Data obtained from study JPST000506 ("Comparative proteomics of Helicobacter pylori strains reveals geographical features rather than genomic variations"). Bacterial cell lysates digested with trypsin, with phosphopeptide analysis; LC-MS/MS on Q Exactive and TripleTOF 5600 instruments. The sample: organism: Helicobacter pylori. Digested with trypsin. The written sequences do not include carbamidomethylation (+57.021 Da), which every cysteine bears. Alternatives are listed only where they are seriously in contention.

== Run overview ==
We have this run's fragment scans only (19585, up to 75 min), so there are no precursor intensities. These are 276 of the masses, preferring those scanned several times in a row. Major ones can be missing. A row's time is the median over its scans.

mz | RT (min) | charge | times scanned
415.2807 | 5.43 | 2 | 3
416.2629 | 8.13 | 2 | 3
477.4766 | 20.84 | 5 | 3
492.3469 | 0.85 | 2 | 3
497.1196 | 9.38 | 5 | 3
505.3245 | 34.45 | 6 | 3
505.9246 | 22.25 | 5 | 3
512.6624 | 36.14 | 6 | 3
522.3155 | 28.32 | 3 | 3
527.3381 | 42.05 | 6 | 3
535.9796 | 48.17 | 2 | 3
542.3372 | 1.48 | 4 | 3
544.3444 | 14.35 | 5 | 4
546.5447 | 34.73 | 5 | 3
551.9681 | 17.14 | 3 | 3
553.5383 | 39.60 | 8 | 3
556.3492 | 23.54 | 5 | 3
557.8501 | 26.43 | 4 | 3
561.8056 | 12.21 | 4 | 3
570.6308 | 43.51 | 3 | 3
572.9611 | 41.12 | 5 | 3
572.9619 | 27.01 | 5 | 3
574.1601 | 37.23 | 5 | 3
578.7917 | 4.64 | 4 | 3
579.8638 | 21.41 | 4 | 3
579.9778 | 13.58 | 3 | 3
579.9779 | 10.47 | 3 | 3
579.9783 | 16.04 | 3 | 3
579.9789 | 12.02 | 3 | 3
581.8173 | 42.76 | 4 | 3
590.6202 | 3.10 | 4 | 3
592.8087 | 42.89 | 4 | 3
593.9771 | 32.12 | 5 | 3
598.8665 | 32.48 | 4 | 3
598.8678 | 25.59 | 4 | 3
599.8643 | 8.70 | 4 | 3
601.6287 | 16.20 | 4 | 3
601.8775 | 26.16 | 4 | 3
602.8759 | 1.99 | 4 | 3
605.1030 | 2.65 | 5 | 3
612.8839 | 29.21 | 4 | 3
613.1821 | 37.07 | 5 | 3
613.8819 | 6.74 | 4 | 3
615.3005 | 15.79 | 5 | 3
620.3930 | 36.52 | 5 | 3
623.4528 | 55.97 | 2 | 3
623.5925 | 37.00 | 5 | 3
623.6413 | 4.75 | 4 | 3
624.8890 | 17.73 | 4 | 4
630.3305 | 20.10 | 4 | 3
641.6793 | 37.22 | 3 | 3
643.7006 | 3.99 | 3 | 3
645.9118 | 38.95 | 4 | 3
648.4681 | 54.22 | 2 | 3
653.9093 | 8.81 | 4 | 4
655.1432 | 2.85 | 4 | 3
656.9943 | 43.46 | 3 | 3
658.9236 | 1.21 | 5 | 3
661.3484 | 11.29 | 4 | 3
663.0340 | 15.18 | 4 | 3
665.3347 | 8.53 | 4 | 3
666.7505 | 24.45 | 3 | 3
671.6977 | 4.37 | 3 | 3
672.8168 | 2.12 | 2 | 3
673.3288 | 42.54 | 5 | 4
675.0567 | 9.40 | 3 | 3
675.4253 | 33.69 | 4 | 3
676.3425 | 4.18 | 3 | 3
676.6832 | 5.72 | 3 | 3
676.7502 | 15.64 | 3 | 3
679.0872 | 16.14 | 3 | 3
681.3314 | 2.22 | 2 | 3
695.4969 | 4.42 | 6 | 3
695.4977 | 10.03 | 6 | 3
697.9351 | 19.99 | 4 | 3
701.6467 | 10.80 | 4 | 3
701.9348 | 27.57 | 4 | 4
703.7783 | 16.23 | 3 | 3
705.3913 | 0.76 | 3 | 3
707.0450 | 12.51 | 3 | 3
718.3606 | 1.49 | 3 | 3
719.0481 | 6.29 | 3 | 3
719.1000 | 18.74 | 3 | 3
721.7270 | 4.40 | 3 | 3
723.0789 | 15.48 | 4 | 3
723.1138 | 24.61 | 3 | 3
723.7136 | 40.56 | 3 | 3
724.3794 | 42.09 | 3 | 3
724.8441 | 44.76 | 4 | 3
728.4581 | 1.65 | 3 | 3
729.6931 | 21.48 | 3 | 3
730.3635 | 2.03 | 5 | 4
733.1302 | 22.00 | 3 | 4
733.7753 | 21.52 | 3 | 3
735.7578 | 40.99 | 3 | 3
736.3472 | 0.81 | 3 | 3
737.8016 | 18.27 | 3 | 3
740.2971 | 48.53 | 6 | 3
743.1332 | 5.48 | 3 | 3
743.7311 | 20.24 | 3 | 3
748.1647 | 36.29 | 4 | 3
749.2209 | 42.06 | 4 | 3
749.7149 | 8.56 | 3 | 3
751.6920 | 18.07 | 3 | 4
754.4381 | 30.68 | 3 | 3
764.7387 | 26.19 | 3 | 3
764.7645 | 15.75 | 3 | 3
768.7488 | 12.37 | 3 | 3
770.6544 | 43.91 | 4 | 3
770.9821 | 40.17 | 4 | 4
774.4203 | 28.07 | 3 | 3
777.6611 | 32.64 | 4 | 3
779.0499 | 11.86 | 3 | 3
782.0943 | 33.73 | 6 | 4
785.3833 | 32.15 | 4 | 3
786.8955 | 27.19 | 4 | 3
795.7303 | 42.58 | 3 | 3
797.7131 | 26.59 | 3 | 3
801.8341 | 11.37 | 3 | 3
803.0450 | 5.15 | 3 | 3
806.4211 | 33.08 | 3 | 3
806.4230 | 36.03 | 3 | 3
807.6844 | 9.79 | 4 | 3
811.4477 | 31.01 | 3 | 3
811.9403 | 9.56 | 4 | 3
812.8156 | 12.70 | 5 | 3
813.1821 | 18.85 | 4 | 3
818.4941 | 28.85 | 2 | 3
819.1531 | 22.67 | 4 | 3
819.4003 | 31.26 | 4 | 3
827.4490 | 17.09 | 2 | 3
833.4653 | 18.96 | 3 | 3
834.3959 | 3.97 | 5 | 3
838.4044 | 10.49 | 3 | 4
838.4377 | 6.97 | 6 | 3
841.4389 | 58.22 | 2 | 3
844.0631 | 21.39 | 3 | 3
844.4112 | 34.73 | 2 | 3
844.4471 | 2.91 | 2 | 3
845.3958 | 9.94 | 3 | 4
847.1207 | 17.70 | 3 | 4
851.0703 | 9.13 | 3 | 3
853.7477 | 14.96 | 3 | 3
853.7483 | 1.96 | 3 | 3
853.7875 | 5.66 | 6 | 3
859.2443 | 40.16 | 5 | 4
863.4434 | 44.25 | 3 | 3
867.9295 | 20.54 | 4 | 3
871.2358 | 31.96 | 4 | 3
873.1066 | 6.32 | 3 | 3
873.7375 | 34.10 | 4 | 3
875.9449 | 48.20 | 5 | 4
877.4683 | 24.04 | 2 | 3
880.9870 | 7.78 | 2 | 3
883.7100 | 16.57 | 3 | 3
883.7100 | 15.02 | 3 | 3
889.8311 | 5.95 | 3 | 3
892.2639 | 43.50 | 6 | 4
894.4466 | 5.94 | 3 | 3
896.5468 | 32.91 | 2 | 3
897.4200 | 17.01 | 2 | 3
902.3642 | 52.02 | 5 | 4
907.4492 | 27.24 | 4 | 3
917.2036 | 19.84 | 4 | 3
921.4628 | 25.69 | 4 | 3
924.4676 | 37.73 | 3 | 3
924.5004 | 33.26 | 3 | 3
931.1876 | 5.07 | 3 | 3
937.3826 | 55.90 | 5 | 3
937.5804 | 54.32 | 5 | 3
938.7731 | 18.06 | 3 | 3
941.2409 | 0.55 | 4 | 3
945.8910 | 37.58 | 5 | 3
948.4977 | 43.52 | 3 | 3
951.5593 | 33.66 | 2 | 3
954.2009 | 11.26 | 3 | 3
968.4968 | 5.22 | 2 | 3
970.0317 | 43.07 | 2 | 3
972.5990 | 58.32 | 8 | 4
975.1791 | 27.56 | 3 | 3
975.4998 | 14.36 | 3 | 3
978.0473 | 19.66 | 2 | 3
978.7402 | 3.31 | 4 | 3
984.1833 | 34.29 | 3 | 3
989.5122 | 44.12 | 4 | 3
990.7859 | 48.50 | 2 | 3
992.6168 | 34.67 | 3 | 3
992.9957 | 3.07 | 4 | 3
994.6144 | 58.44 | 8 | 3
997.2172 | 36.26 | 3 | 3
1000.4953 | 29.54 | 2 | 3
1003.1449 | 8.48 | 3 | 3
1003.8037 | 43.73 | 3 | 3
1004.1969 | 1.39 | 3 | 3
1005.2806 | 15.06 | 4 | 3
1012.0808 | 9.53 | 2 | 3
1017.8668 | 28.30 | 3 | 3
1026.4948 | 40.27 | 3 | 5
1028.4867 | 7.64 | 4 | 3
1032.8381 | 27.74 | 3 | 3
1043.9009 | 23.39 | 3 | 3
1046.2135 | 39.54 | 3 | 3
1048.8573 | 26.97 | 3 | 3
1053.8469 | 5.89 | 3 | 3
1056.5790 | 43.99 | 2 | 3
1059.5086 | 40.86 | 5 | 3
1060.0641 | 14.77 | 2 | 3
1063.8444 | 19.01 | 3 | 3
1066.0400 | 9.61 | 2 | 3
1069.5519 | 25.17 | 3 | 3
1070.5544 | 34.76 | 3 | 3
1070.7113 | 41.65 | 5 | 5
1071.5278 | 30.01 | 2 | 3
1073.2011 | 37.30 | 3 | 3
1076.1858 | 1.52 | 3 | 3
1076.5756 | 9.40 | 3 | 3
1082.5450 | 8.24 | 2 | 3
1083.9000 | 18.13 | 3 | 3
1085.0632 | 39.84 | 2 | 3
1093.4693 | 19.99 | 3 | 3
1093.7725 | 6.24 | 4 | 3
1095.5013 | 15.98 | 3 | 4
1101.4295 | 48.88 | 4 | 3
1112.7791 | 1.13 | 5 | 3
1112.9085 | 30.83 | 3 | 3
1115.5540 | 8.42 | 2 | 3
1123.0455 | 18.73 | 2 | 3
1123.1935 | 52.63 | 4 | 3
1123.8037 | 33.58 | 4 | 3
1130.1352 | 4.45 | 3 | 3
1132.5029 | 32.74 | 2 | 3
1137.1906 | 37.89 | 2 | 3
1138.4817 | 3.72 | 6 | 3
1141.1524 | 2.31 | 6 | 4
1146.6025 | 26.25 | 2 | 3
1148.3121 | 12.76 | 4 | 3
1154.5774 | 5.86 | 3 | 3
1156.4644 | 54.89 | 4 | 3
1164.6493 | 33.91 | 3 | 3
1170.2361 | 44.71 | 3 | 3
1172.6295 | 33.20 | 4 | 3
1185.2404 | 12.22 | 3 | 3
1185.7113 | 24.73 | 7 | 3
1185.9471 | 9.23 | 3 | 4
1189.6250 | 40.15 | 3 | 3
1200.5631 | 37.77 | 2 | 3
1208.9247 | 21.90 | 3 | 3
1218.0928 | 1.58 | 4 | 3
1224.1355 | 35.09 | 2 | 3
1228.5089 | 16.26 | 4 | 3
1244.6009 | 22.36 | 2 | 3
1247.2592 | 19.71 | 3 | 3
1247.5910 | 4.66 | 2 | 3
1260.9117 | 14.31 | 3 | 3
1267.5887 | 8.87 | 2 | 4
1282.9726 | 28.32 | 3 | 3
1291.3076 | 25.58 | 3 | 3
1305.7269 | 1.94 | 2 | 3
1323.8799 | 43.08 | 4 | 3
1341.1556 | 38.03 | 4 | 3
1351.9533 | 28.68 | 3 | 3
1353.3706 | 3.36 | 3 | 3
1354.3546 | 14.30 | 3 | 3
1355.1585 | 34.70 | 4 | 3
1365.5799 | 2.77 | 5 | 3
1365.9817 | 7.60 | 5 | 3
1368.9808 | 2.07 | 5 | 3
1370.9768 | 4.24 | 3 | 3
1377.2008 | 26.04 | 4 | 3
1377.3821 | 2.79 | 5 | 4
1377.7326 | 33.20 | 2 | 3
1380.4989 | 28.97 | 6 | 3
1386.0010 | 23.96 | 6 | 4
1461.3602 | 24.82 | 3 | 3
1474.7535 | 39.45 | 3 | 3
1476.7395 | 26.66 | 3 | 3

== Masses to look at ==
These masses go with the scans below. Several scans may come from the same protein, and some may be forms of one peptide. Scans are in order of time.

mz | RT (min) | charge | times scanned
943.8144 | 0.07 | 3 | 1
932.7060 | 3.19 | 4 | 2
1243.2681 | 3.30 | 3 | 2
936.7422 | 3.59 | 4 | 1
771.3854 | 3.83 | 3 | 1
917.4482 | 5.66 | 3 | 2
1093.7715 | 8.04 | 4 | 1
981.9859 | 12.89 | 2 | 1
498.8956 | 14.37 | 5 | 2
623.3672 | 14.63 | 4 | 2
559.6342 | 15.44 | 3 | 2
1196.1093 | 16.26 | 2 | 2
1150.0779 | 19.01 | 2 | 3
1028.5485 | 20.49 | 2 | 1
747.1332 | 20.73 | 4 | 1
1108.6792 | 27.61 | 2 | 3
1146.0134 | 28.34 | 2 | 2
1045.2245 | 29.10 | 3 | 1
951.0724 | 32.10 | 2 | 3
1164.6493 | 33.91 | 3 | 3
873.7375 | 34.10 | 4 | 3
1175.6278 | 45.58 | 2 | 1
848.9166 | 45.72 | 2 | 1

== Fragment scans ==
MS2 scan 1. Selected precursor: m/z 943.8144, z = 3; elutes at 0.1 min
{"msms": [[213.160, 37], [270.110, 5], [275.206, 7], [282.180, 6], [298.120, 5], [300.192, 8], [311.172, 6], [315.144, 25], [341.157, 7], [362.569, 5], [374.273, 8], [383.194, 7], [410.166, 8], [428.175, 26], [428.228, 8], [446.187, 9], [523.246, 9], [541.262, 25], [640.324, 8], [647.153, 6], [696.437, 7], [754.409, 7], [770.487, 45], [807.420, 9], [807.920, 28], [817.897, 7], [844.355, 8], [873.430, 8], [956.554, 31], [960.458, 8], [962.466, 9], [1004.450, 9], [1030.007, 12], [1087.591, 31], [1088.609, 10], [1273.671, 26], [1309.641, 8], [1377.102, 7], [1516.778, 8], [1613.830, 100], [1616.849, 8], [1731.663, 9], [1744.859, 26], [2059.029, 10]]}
Interpretation: IVSADATIWQMPGWWMGEPWIVKK
Confidence: 0.99
Identified fragments:
- 213.160: b2
- 275.206: y2
- 282.180: b3-H2O
- 300.192: b3
- 315.144: internal-WQ
- 374.273: y3
- 428.228: internal-IWQ
- 446.187: internal-WQM
- 640.324: b7-H2O
- 770.487: y6
- 807.420: y13++
- 956.554: y8
- 1030.007: y16++
- 1087.591: y9
- 1273.671: y10
- 1516.778: y12
- 1613.830: y13
- 1744.859: y14
- 2059.029: y16

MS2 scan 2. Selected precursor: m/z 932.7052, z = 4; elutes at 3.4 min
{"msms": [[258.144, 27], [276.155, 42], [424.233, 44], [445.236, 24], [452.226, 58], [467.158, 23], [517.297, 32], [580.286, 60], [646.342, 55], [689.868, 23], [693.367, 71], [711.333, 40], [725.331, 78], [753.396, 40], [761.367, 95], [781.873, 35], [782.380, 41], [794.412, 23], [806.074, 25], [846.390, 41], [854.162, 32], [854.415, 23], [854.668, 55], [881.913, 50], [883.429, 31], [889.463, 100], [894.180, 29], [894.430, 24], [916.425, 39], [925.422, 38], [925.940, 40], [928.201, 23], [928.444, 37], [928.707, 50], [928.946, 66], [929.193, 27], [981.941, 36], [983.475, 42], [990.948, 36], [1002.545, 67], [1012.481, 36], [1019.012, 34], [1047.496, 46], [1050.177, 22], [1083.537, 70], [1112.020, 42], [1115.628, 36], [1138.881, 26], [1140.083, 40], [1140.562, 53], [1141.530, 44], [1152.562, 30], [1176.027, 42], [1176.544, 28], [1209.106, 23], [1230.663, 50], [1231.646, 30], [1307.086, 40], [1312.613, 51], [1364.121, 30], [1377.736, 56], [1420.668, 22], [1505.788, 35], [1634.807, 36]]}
Interpretation: GVSAHQITTGEACHLEASMIEGAFDLLKDEGALEK
Confidence: 0.99
Identified fragments:
- 258.144: y2-H2O
- 276.155: y2
- 424.233: a5
- 445.236: y8++
- 452.226: b5
- 517.297: y5
- 580.286: b6
- 646.342: y6
- 693.367: b7
- 725.331: b14++
- 753.396: y14++
- 761.367: y7
- 781.873: b15++
- 782.380: b15++ isotope
- 794.412: b8
- 806.074: y22+++
- 846.390: b16++
- 881.913: b17++
- 889.463: y8
- 916.425: b18-H2O++
- 925.422: b18++
- 928.201: p-H2O++++
- 928.444: p-NH3++++
- 981.941: b19-H2O++
- 990.948: b19++
- 1002.545: y9
- 1012.481: y28+++
- 1019.012: y19++
- 1047.496: b20++
- 1050.177: y29+++
- 1083.537: y20++
- 1112.020: b21++
- 1115.628: y10
- 1140.083: y21++
- 1152.562: b12
- 1230.663: y11
- 1307.086: b25++
- 1377.736: y12
- 1505.788: y14

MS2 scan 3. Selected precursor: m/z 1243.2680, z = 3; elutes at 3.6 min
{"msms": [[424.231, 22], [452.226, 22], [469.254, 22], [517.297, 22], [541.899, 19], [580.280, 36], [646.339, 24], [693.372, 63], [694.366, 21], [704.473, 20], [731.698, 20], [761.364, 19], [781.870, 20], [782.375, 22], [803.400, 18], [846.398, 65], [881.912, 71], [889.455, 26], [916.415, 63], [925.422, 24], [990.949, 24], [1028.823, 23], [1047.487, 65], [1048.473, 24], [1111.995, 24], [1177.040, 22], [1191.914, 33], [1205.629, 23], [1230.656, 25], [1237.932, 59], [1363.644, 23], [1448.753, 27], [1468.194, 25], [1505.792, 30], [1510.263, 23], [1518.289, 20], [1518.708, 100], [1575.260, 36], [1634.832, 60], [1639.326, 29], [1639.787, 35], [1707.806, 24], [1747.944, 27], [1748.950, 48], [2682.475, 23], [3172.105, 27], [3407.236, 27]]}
Same neutral mass as scan 2, at another charge and at about the same time. Shared peaks include scan 2's b19++, b20++, y5, y6, y7, y8, y11 and y14.
Interpretation: GVSAHQITTGEACHLEASMIEGAFDLLKDEGALEK
Confidence: 0.99
Identified fragments:
- 424.231: a5
- 452.226: b5
- 517.297: y5
- 580.280: b6
- 646.339: y6
- 693.372: b7
- 761.364: y7
- 781.870: b15++
- 782.375: b15++ isotope
- 846.398: b16++
- 881.912: b17++
- 889.455: y8
- 916.415: b18-H2O++
- 925.422: b18++
- 990.949: b19++
- 1047.487: b20++
- 1111.995: b21++
- 1230.656: y11
- 1363.644: b26++
- 1448.753: y13
- 1505.792: y14
- 1634.832: y15
- 1747.944: y16
- 1748.950: y16 isotope

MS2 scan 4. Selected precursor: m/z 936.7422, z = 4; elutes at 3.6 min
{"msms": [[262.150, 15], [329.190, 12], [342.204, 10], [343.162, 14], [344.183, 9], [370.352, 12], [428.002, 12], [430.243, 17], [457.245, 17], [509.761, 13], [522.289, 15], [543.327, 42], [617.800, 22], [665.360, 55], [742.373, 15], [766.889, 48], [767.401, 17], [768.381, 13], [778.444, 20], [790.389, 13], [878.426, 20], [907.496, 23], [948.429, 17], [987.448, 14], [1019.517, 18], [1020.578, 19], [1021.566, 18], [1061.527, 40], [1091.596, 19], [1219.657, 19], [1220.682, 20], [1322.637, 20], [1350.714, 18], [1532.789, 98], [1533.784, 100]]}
Interpretation: no reliable match

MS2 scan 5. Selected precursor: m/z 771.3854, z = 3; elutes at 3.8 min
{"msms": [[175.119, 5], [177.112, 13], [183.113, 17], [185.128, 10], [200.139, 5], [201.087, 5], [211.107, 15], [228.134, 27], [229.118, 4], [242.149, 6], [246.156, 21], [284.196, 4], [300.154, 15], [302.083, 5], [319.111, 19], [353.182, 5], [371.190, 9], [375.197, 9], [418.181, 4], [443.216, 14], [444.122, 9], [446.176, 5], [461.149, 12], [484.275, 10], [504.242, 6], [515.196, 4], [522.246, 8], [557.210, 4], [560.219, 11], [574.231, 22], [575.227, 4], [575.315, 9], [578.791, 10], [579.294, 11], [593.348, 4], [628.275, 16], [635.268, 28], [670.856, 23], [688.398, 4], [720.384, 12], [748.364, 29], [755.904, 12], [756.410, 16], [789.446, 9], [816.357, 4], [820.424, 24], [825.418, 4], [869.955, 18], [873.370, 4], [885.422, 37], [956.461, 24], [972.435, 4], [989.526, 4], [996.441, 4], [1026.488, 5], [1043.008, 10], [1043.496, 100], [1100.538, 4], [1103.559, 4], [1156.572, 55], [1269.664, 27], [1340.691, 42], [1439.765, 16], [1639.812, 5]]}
Interpretation: LAVFDFDSTLVDAETIESLAR
Confidence: 0.80
Other contenders: other 0.20
Identified fragments:
- 175.119: y1
- 185.128: b2
- 246.156: y2
- 284.196: b3
- 575.315: y5
- 688.398: y6
- 789.446: y7
- 989.526: y9

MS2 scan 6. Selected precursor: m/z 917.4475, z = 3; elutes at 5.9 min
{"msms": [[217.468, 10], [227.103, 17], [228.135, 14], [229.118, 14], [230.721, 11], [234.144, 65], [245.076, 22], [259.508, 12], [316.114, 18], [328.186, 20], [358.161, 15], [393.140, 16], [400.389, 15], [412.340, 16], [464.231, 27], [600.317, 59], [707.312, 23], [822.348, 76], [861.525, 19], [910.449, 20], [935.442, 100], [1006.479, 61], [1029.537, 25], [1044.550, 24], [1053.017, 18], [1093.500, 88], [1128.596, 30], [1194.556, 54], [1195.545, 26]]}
Interpretation: ALYDNPEILVLDEATSALDNETESK
Confidence: 0.90
Identified fragments:
- 227.103: internal-PE
- 229.118: internal-LD
- 234.144: y2
- 245.076: internal-DE
- 316.114: internal-DEA
- 328.186: internal-VLD
- 358.161: internal-LDE
- 393.140: internal-YDN
- 464.231: y4
- 707.312: y6
- 822.348: y7
- 935.442: y8
- 1006.479: y9
- 1029.537: b9
- 1093.500: y10
- 1128.596: b10
- 1194.556: y11

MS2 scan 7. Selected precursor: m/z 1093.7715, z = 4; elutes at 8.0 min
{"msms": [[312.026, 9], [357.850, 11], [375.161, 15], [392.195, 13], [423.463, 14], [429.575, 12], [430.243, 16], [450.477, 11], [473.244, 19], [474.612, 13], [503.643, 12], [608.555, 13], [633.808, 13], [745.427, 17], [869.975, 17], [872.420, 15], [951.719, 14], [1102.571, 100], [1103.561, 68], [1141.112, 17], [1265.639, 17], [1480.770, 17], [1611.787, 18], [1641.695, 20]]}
Interpretation: no peptide assigned

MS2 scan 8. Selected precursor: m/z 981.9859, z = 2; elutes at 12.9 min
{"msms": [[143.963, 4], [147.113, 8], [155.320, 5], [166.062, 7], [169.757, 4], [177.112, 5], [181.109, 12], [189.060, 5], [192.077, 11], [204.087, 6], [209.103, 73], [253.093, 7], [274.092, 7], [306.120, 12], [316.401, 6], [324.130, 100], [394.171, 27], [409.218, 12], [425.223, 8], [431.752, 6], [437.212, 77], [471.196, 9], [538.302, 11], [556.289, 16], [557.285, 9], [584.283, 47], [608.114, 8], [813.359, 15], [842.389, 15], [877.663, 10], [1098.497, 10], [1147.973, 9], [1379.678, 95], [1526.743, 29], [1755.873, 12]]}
Interpretation: AHDLFPALWVCDLFMK
Confidence: 0.99
Identified fragments:
- 147.113: y1
- 181.109: a2
- 209.103: b2
- 253.093: internal-HD
- 306.120: b3-H2O
- 324.130: b3
- 409.218: a4
- 425.223: y3
- 437.212: b4
- 538.302: y4
- 556.289: a5
- 584.283: b5
- 813.359: y6
- 1098.497: y8
- 1379.678: y11
- 1526.743: y12

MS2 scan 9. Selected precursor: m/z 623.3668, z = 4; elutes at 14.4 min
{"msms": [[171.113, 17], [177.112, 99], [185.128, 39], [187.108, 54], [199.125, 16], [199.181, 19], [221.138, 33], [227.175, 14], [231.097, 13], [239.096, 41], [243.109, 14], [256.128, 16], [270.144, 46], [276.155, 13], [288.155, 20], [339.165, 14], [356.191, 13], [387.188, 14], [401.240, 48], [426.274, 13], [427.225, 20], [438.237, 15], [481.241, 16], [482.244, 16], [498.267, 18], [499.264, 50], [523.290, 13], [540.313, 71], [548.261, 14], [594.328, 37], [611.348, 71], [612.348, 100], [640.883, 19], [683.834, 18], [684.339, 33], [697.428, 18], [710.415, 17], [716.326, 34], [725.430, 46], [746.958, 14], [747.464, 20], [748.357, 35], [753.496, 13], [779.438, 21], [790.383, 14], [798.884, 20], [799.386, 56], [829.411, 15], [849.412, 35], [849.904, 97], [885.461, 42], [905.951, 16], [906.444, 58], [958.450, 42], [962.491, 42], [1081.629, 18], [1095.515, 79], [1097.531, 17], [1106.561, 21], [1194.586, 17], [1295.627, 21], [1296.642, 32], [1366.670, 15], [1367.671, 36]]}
Interpretation: VAVKELLEAGAKAIVICLLQSHK
Confidence: 0.90
Identified fragments:
- 171.113: b2
- 499.264: y4
- 612.348: y5
- 640.883: b13++
- 697.428: b14++
- 725.430: y6
- 746.958: b15++
- 747.464: b15++ isotope
- 753.496: b7
- 885.461: y7
- 1081.629: b11

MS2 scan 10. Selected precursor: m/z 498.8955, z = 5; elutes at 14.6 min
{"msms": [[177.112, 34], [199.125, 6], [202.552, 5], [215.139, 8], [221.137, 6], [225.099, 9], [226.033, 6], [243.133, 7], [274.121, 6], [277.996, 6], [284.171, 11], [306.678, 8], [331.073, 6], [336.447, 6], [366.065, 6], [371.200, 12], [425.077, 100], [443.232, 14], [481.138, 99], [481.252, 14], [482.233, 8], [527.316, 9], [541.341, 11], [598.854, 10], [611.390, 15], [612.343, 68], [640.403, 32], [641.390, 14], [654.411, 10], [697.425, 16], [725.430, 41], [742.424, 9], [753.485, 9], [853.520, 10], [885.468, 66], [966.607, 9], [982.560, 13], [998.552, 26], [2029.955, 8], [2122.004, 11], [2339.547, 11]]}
The same neutral mass as scan 9, in a different charge state and at about the same time. Shared peaks include that scan's b7, b14++, y5, y6 and y7.
Interpretation: VAVKELLEAGAKAIVICLLQSHK
Confidence: 0.90
Identified fragments:
- 215.139: internal-EL-CO
- 225.099: internal-SH
- 243.133: internal-EL
- 274.121: internal-IC
- 284.171: y2
- 306.678: y5++
- 371.200: y3
- 443.232: y7++
- 481.252: y4-H2O
- 482.233: y4-NH3
- 527.316: b5
- 612.343: y5
- 640.403: b6
- 697.425: b14++
- 725.430: y6
- 753.485: b7
- 885.468: y7
- 982.560: y18++
- 998.552: y8

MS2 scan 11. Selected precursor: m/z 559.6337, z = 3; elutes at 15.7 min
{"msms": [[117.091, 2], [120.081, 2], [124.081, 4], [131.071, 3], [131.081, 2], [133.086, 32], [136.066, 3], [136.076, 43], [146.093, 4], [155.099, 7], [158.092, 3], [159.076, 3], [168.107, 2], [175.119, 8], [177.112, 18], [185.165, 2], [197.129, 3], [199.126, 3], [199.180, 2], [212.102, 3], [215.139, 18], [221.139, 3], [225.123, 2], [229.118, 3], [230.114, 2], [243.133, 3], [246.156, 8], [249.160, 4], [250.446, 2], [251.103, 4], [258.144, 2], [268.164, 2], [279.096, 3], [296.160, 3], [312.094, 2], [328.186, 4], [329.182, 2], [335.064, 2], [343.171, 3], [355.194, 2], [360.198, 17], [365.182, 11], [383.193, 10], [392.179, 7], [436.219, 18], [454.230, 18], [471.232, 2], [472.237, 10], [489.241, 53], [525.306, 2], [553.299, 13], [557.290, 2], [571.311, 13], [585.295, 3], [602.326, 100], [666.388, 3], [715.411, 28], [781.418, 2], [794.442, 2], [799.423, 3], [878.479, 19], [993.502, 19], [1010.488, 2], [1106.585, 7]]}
Interpretation: ELASAVIDYLLENAR
Confidence: 0.99
Identified fragments:
- 131.081: internal-AS-CO
- 136.076: Y immonium
- 158.092: y1-NH3
- 159.076: internal-AS
- 175.119: y1
- 212.102: internal-ASA-H2O
- 215.139: a2
- 225.123: b2-H2O
- 229.118: internal-ID
- 230.114: internal-ASA
- 243.133: b2
- 246.156: y2
- 251.103: internal-DY-CO
- 258.144: internal-SAV
- 279.096: internal-DY
- 296.160: b3-H2O
- 328.186: internal-VID
- 329.182: internal-ASAV
- 343.171: y3-NH3
- 360.198: y3
- 383.193: b4-H2O
- 392.179: internal-IDY
- 454.230: b5-H2O
- 471.232: y4-H2O
- 472.237: b5
- 489.241: y4
- 553.299: b6-H2O
- 571.311: b6
- 585.295: y5-NH3
- 602.326: y5
- 666.388: b7-H2O
- 715.411: y6
- 781.418: b8-H2O
- 799.423: b8
- 878.479: y7
- 993.502: y8
- 1106.585: y9

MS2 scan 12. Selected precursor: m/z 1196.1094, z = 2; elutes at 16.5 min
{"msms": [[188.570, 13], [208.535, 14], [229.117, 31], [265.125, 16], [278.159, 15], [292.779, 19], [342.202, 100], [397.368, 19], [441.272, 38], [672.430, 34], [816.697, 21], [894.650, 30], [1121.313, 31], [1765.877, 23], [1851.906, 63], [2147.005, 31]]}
Interpretation: VELVVFERIGY[+79.9663]EEIQFKGR
Confidence: 0.60
Other contenders: other 0.40
Identified fragments:
- 229.117: b2
- 342.202: b3
- 441.272: b4
- 1851.906: y14

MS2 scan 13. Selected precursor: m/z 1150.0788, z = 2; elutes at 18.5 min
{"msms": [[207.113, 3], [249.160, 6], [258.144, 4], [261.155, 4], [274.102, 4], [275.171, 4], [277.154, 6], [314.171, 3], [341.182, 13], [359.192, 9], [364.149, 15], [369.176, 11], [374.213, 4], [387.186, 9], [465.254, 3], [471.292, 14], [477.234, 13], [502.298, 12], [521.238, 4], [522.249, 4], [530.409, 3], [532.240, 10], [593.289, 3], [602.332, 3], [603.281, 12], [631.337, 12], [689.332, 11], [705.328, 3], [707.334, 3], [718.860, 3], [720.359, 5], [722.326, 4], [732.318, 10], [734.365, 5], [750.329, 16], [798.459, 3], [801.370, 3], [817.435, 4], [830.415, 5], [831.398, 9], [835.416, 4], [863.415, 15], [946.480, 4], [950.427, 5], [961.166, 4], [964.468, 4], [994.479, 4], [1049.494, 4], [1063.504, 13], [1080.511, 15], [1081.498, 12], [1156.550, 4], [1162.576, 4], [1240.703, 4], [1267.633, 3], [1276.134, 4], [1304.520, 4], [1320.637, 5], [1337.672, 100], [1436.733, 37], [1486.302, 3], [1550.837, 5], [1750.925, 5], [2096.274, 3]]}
Interpretation: ESGIYAEIVPFFESVENIQK
Confidence: 0.99
Identified fragments:
- 249.160: internal-IY-CO
- 258.144: y2-NH3
- 274.102: b3
- 275.171: y2
- 277.154: internal-IY
- 314.171: internal-AEI
- 359.192: a4
- 364.149: internal-YAE
- 369.176: b4-H2O
- 387.186: b4
- 477.234: internal-IYAE
- 502.298: y4
- 521.238: internal-PFFE
- 532.240: b5-H2O
- 603.281: b6-H2O
- 631.337: y5
- 707.334: internal-PFFESV
- 732.318: b7-H2O
- 750.329: b7
- 817.435: y7
- 835.416: a8
- 863.415: b8
- 946.480: y8
- 1320.637: y11-NH3
- 1337.672: y11
- 1436.733: y12

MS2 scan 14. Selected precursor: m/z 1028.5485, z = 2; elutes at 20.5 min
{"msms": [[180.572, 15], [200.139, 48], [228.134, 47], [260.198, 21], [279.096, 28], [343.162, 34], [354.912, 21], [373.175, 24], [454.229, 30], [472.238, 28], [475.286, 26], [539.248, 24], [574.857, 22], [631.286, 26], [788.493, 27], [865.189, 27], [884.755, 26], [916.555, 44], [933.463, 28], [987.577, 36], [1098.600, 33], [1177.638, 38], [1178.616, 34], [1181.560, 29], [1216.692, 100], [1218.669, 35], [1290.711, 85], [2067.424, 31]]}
Interpretation: NLDYFLLDDIITTGTTLK
Confidence: 0.90
Identified fragments:
- 200.139: a2
- 228.134: b2
- 260.198: y2
- 343.162: b3
- 539.248: internal-LDYF
- 1177.638: y11
- 1290.711: y12

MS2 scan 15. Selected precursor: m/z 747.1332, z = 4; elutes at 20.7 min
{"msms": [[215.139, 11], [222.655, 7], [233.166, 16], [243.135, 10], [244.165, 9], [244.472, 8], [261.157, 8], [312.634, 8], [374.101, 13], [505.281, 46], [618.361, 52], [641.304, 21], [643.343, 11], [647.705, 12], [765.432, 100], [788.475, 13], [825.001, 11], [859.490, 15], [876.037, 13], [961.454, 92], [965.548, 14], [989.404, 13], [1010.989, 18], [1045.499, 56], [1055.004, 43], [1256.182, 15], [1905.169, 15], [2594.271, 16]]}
Interpretation: IEGVHHEFDSLRGVTEDVSLFIMNLK
Confidence: 0.60
Other contenders: other 0.40
Identified fragments:
- 215.139: a2
- 233.166: internal-LF-CO
- 243.135: b2
- 261.157: internal-LF
- 505.281: y4
- 618.361: y5
- 641.304: b17+++
- 765.432: y6
- 961.454: b17++
- 965.548: y8
- 1010.989: b18++
- 1045.499: b19-H2O++
- 2594.271: b23-H2O

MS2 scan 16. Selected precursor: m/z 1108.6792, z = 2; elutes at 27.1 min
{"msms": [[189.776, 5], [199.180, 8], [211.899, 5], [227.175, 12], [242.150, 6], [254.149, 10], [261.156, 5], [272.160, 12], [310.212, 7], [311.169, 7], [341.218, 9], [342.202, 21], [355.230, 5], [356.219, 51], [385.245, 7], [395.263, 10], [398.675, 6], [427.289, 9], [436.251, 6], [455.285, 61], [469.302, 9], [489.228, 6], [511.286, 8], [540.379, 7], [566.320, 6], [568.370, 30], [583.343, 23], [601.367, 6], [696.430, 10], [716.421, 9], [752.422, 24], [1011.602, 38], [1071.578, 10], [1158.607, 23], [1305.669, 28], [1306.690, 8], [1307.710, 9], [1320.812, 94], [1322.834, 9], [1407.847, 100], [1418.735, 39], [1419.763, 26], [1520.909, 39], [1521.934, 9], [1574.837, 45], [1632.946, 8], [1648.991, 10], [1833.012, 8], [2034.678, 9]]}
Interpretation: IIEVLQISPIVPVVVIEDIK
Confidence: 0.90
Identified fragments:
- 199.180: a2
- 227.175: b2
- 242.150: internal-LQ
- 310.212: internal-PIV
- 341.218: internal-VLQ
- 342.202: internal-IEV
- 356.219: b3
- 395.263: internal-VPVV
- 427.289: a4
- 455.285: b4
- 540.379: a5
- 568.370: b5
- 696.430: b6
- 716.421: y6
- 1011.602: y9
- 1320.812: y12
- 1407.847: y13
- 1520.909: y14
- 1648.991: y15
Probable co-eluting peptide: ASLIGSIGVIFSGANVENLLNK (2+, m/z 1108.62): y2 261.156, b3 272.160, b4 385.245, y5 601.367, y10 1071.578, y11 1158.607

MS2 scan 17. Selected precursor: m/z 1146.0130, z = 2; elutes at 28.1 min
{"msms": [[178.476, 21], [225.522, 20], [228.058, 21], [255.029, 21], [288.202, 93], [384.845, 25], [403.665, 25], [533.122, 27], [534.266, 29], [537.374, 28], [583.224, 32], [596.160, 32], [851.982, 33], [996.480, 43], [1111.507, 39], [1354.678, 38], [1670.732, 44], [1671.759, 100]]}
Interpretation: GFMADVTESLEDGEYLMDIR
Confidence: 0.90
Identified fragments:
- 288.202: y2
- 534.266: y4
- 996.480: y8
- 1111.507: y9

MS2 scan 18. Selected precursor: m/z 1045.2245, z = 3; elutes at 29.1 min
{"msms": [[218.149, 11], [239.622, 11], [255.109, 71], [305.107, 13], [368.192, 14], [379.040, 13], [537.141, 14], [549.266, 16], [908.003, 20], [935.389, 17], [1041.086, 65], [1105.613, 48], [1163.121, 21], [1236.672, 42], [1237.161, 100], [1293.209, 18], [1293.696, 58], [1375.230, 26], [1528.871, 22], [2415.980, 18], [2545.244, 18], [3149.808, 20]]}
Interpretation: NASLYLFDEPVAGIDPIAREEIFELIAK
Confidence: 0.90
Identified fragments:
- 218.149: y2
- 255.109: b3-H2O
- 368.192: b4-H2O
- 549.266: b5
- 1041.086: y19++
- 1105.613: y20++
- 1163.121: y21++
- 1236.672: y22++
- 1293.209: y23++
- 1528.871: y13

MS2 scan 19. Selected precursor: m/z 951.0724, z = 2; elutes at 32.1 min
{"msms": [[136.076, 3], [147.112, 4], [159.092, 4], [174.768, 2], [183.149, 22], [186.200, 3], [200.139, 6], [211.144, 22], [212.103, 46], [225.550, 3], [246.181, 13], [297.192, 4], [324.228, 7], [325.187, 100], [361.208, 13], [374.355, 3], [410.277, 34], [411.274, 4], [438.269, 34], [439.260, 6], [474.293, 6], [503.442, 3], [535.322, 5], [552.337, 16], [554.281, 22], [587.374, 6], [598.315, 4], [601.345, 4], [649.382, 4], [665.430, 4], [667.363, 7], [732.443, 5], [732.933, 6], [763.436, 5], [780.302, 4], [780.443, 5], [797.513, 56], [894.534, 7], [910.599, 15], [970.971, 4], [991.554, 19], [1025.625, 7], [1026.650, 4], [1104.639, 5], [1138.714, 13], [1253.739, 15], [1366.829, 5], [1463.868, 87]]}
Interpretation: IPNLPIDLDIPILLDVK
Confidence: 0.99
Identified fragments:
- 147.112: y1
- 183.149: a2
- 211.144: b2
- 212.103: internal-PN
- 246.181: y2
- 297.192: a3
- 324.228: internal-LPI
- 325.187: b3
- 361.208: y3
- 410.277: a4
- 438.269: b4
- 474.293: y4
- 535.322: b5
- 552.337: internal-PILLD
- 554.281: internal-PIDLD
- 587.374: y5
- 667.363: internal-PIDLDI
- 732.443: y13++
- 763.436: b7
- 797.513: y7
- 894.534: y16++
- 910.599: y8
- 991.554: b9
- 1025.625: y9
- 1104.639: b10
- 1138.714: y10
- 1253.739: y11
- 1366.829: y12
- 1463.868: y13

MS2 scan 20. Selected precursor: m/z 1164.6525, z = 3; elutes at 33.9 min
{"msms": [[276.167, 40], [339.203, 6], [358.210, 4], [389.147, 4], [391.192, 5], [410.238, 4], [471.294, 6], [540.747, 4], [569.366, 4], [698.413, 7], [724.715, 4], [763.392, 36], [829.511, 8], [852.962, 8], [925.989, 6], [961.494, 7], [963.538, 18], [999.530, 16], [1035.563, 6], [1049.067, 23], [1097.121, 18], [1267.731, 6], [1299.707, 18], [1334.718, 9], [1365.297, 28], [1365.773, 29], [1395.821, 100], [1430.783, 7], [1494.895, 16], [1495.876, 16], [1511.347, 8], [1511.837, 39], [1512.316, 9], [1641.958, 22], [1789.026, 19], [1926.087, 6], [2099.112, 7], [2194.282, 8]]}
Interpretation: ITAGKYEPTPLQPGIHFFVPIIQDILIVDTR
Confidence: 0.90
Identified fragments:
- 276.167: y2
- 339.203: internal-PLQ
- 358.210: internal-TAGK
- 391.192: y3
- 471.294: b5
- 698.413: y12++
- 763.392: b7
- 829.511: y7
- 925.989: b17++
- 961.494: b9
- 963.538: y16++
- 999.530: b18++
- 1049.067: b19++
- 1097.121: y19++
- 1299.707: b12
- 1365.297: y24++
- 1395.821: y12
- 1494.895: y13
- 1511.347: y26++
- 1641.958: y14
- 1789.026: y15
- 1926.087: y16

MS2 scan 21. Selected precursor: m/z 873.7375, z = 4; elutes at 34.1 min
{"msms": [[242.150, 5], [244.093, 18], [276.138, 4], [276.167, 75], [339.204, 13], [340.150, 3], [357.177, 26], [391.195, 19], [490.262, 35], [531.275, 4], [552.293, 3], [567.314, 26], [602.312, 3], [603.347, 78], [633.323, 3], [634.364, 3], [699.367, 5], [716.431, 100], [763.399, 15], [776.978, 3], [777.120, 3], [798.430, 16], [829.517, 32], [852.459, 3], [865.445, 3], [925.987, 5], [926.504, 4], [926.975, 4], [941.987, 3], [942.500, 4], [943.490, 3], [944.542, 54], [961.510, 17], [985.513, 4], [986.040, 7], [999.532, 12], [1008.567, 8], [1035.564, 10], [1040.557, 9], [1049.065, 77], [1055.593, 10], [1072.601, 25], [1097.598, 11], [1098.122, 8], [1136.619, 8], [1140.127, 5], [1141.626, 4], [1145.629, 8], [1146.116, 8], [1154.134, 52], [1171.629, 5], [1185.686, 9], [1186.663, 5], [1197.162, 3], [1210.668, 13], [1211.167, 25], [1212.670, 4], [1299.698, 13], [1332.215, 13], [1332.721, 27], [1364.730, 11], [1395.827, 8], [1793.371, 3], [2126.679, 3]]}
Same neutral mass as scan 20, at another charge and at about the same time. Recurring here: scan 20's b12, b17++, b18++, b19++, y2, y3, y7 and y12.
Interpretation: ITAGKYEPTPLQPGIHFFVPIIQDILIVDTR
Confidence: 0.99
Identified fragments:
- 242.150: internal-LQ
- 244.093: internal-QD
- 276.167: y2
- 339.204: internal-PLQ
- 357.177: internal-IQD
- 391.195: y3
- 490.262: y4
- 531.275: internal-HFFV
- 552.293: internal-PGIHF
- 567.314: internal-PIIQD
- 603.347: y5
- 634.364: b6
- 699.367: internal-PGIHFF
- 716.431: y6
- 763.399: b7
- 829.517: y7
- 852.459: b16++
- 925.987: b17++
- 943.490: b9-H2O
- 944.542: y8
- 961.510: b9
- 999.532: b18++
- 1049.065: b19++
- 1072.601: y9
- 1097.598: b20++
- 1145.629: b21-NH3++
- 1154.134: b21++
- 1171.629: b11
- 1185.686: y10
- 1210.668: b22++
- 1211.167: b22++ isotope
- 1299.698: b12
- 1332.215: b24++
- 1332.721: b24++ isotope
- 1395.827: y12

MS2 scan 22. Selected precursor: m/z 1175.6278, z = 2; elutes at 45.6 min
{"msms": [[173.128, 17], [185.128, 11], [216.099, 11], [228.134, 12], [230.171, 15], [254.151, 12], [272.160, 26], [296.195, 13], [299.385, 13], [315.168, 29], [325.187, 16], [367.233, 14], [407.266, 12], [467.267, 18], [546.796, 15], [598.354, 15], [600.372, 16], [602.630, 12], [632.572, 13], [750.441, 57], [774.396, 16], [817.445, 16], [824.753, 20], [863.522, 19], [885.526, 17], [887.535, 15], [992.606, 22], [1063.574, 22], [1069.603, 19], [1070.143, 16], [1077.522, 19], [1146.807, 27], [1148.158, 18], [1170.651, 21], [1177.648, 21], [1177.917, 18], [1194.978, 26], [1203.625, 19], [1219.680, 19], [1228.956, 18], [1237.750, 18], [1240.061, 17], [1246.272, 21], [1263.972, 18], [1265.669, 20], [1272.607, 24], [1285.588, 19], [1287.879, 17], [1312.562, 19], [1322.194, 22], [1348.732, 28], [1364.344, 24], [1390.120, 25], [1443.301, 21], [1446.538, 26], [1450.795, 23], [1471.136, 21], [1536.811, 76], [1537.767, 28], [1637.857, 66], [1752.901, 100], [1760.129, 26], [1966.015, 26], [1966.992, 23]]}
Interpretation: AISLNVDTSTEDLQITLEFLK
Confidence: 0.99
Identified fragments:
- 185.128: b2
- 254.151: b3-H2O
- 272.160: b3
- 315.168: internal-SLN
- 367.233: b4-H2O
- 407.266: y3
- 598.354: b6
- 750.441: y6
- 863.522: y7
- 1219.680: y10
- 1348.732: y11
- 1536.811: y13
- 1637.857: y14
- 1752.901: y15
- 1966.015: y17

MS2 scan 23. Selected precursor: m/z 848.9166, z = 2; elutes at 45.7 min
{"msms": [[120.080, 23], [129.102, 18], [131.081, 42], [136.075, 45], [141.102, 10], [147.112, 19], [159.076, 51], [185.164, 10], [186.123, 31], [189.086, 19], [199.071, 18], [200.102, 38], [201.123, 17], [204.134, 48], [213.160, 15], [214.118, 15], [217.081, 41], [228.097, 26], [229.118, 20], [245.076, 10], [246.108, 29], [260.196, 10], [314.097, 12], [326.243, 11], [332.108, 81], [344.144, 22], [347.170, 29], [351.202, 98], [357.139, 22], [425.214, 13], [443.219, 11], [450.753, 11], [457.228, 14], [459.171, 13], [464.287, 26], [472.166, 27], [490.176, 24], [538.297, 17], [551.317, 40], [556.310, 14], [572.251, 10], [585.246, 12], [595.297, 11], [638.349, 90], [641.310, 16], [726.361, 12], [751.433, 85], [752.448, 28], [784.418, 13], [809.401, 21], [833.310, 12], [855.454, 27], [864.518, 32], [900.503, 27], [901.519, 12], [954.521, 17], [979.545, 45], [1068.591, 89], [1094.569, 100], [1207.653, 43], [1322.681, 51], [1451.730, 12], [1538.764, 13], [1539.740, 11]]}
Interpretation: GTSEDLDDILSSIFGK
Confidence: 0.85
Other contenders: other 0.15
Identified fragments:
- 120.080: F immonium
- 129.102: y1-H2O
- 131.081: a2
- 147.112: y1
- 159.076: b2
- 186.123: y2-H2O
- 189.086: internal-TS
- 199.071: internal-SE-H2O
- 201.123: internal-LS
- 204.134: y2
- 217.081: internal-SE
- 228.097: b3-H2O
- 229.118: internal-DL
- 245.076: internal-ED
- 246.108: b3
- 314.097: internal-SED-H2O
- 332.108: internal-SED
- 344.144: internal-DLD
- 351.202: y3
- 357.139: b4-H2O
- 457.228: internal-LDDI
- 459.171: internal-DLDD
- 464.287: y4
- 472.166: b5-H2O
- 490.176: b5
- 551.317: y5
- 585.246: b6-H2O
- 638.349: y6
- 726.361: y13++
- 751.433: y7
- 833.310: b8
- 864.518: y8
- 979.545: y9
- 1094.569: y10
- 1207.653: y11
- 1322.681: y12
- 1451.730: y13
- 1538.764: y14

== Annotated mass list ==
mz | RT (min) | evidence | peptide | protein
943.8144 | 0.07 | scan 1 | IVSADATIWQMPGWWMGEPWIVKK | NAD(P)H-dependent oxidoreductase (A0A5M8VN75)
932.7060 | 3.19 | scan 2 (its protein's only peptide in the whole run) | GVSAHQITTGEACHLEASMIEGAFDLLKDEGALEK | hypB (rests on one peptide)
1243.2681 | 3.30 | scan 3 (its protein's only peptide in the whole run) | GVSAHQITTGEACHLEASMIEGAFDLLKDEGALEK | hypB (rests on one peptide)
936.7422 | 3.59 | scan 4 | unknown | -
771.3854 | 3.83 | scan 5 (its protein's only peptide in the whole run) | LAVFDFDSTLVDAETIESLAR (uncertain) | Phosphoserine phosphatase (A0ABD4B4J6), if the peptide is right (rests on one peptide)
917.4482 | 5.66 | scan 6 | ALYDNPEILVLDEATSALDNETESK | Multidrug transporter (A0A083YGM0)
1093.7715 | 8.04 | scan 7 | unknown | -
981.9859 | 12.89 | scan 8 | AHDLFPALWVCDLFMK | nrdA
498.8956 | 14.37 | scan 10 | VAVKELLEAGAKAIVICLLQSHK | Hydantoinase/oxoprolinase family protein (A0AAW8XF78)
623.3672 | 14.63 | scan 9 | VAVKELLEAGAKAIVICLLQSHK | Hydantoinase/oxoprolinase family protein (A0AAW8XF78)
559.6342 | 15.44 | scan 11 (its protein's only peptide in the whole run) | ELASAVIDYLLENAR | a variant or close relative of DUF262 domain-containing protein (A0A7K1P1V9) (rests on one peptide)
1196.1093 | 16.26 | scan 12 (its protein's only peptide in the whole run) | VELVVFERIGY[+79.9663]EEIQFKGR (uncertain) | nadD, if the peptide is right (rests on one peptide)
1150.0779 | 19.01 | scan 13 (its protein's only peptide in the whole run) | ESGIYAEIVPFFESVENIQK | a variant or close relative of guaA (rests on one peptide)
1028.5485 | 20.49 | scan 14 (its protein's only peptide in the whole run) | NLDYFLLDDIITTGTTLK | Amidophosphoribosyltransferase (A0A1A9HEG6) (rests on one peptide)
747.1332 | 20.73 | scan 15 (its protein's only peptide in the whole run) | IEGVHHEFDSLRGVTEDVSLFIMNLK (uncertain) | rpoA, if the peptide is right (rests on one peptide)
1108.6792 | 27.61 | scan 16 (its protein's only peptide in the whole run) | IIEVLQISPIVPVVVIEDIK | a variant or close relative of 2-dehydro-3-deoxy-phosphogluconate aldolase (A0A7K1P1I2) (rests on one peptide)
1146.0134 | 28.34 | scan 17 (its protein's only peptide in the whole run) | GFMADVTESLEDGEYLMDIR | Chemotaxis protein CheY (A0A1A9HAR0) (rests on one peptide)
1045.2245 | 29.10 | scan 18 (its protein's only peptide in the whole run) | NASLYLFDEPVAGIDPIAREEIFELIAK | ABC transporter ATP-binding protein (A0AB73QMV4) (rests on one peptide)
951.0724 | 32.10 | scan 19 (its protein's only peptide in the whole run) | IPNLPIDLDIPILLDVK | a variant or close relative of flgL (rests on one peptide)
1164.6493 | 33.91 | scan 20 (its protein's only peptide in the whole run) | ITAGKYEPTPLQPGIHFFVPIIQDILIVDTR | Band 7 domain-containing protein (A0A024C3S1) (rests on one peptide)
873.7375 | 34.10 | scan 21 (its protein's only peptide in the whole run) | ITAGKYEPTPLQPGIHFFVPIIQDILIVDTR | Band 7 domain-containing protein (A0A024C3S1) (rests on one peptide)
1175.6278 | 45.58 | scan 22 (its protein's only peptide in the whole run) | AISLNVDTSTEDLQITLEFLK | ymxG (rests on one peptide)
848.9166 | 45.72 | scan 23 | GTSEDLDDILSSIFGK | -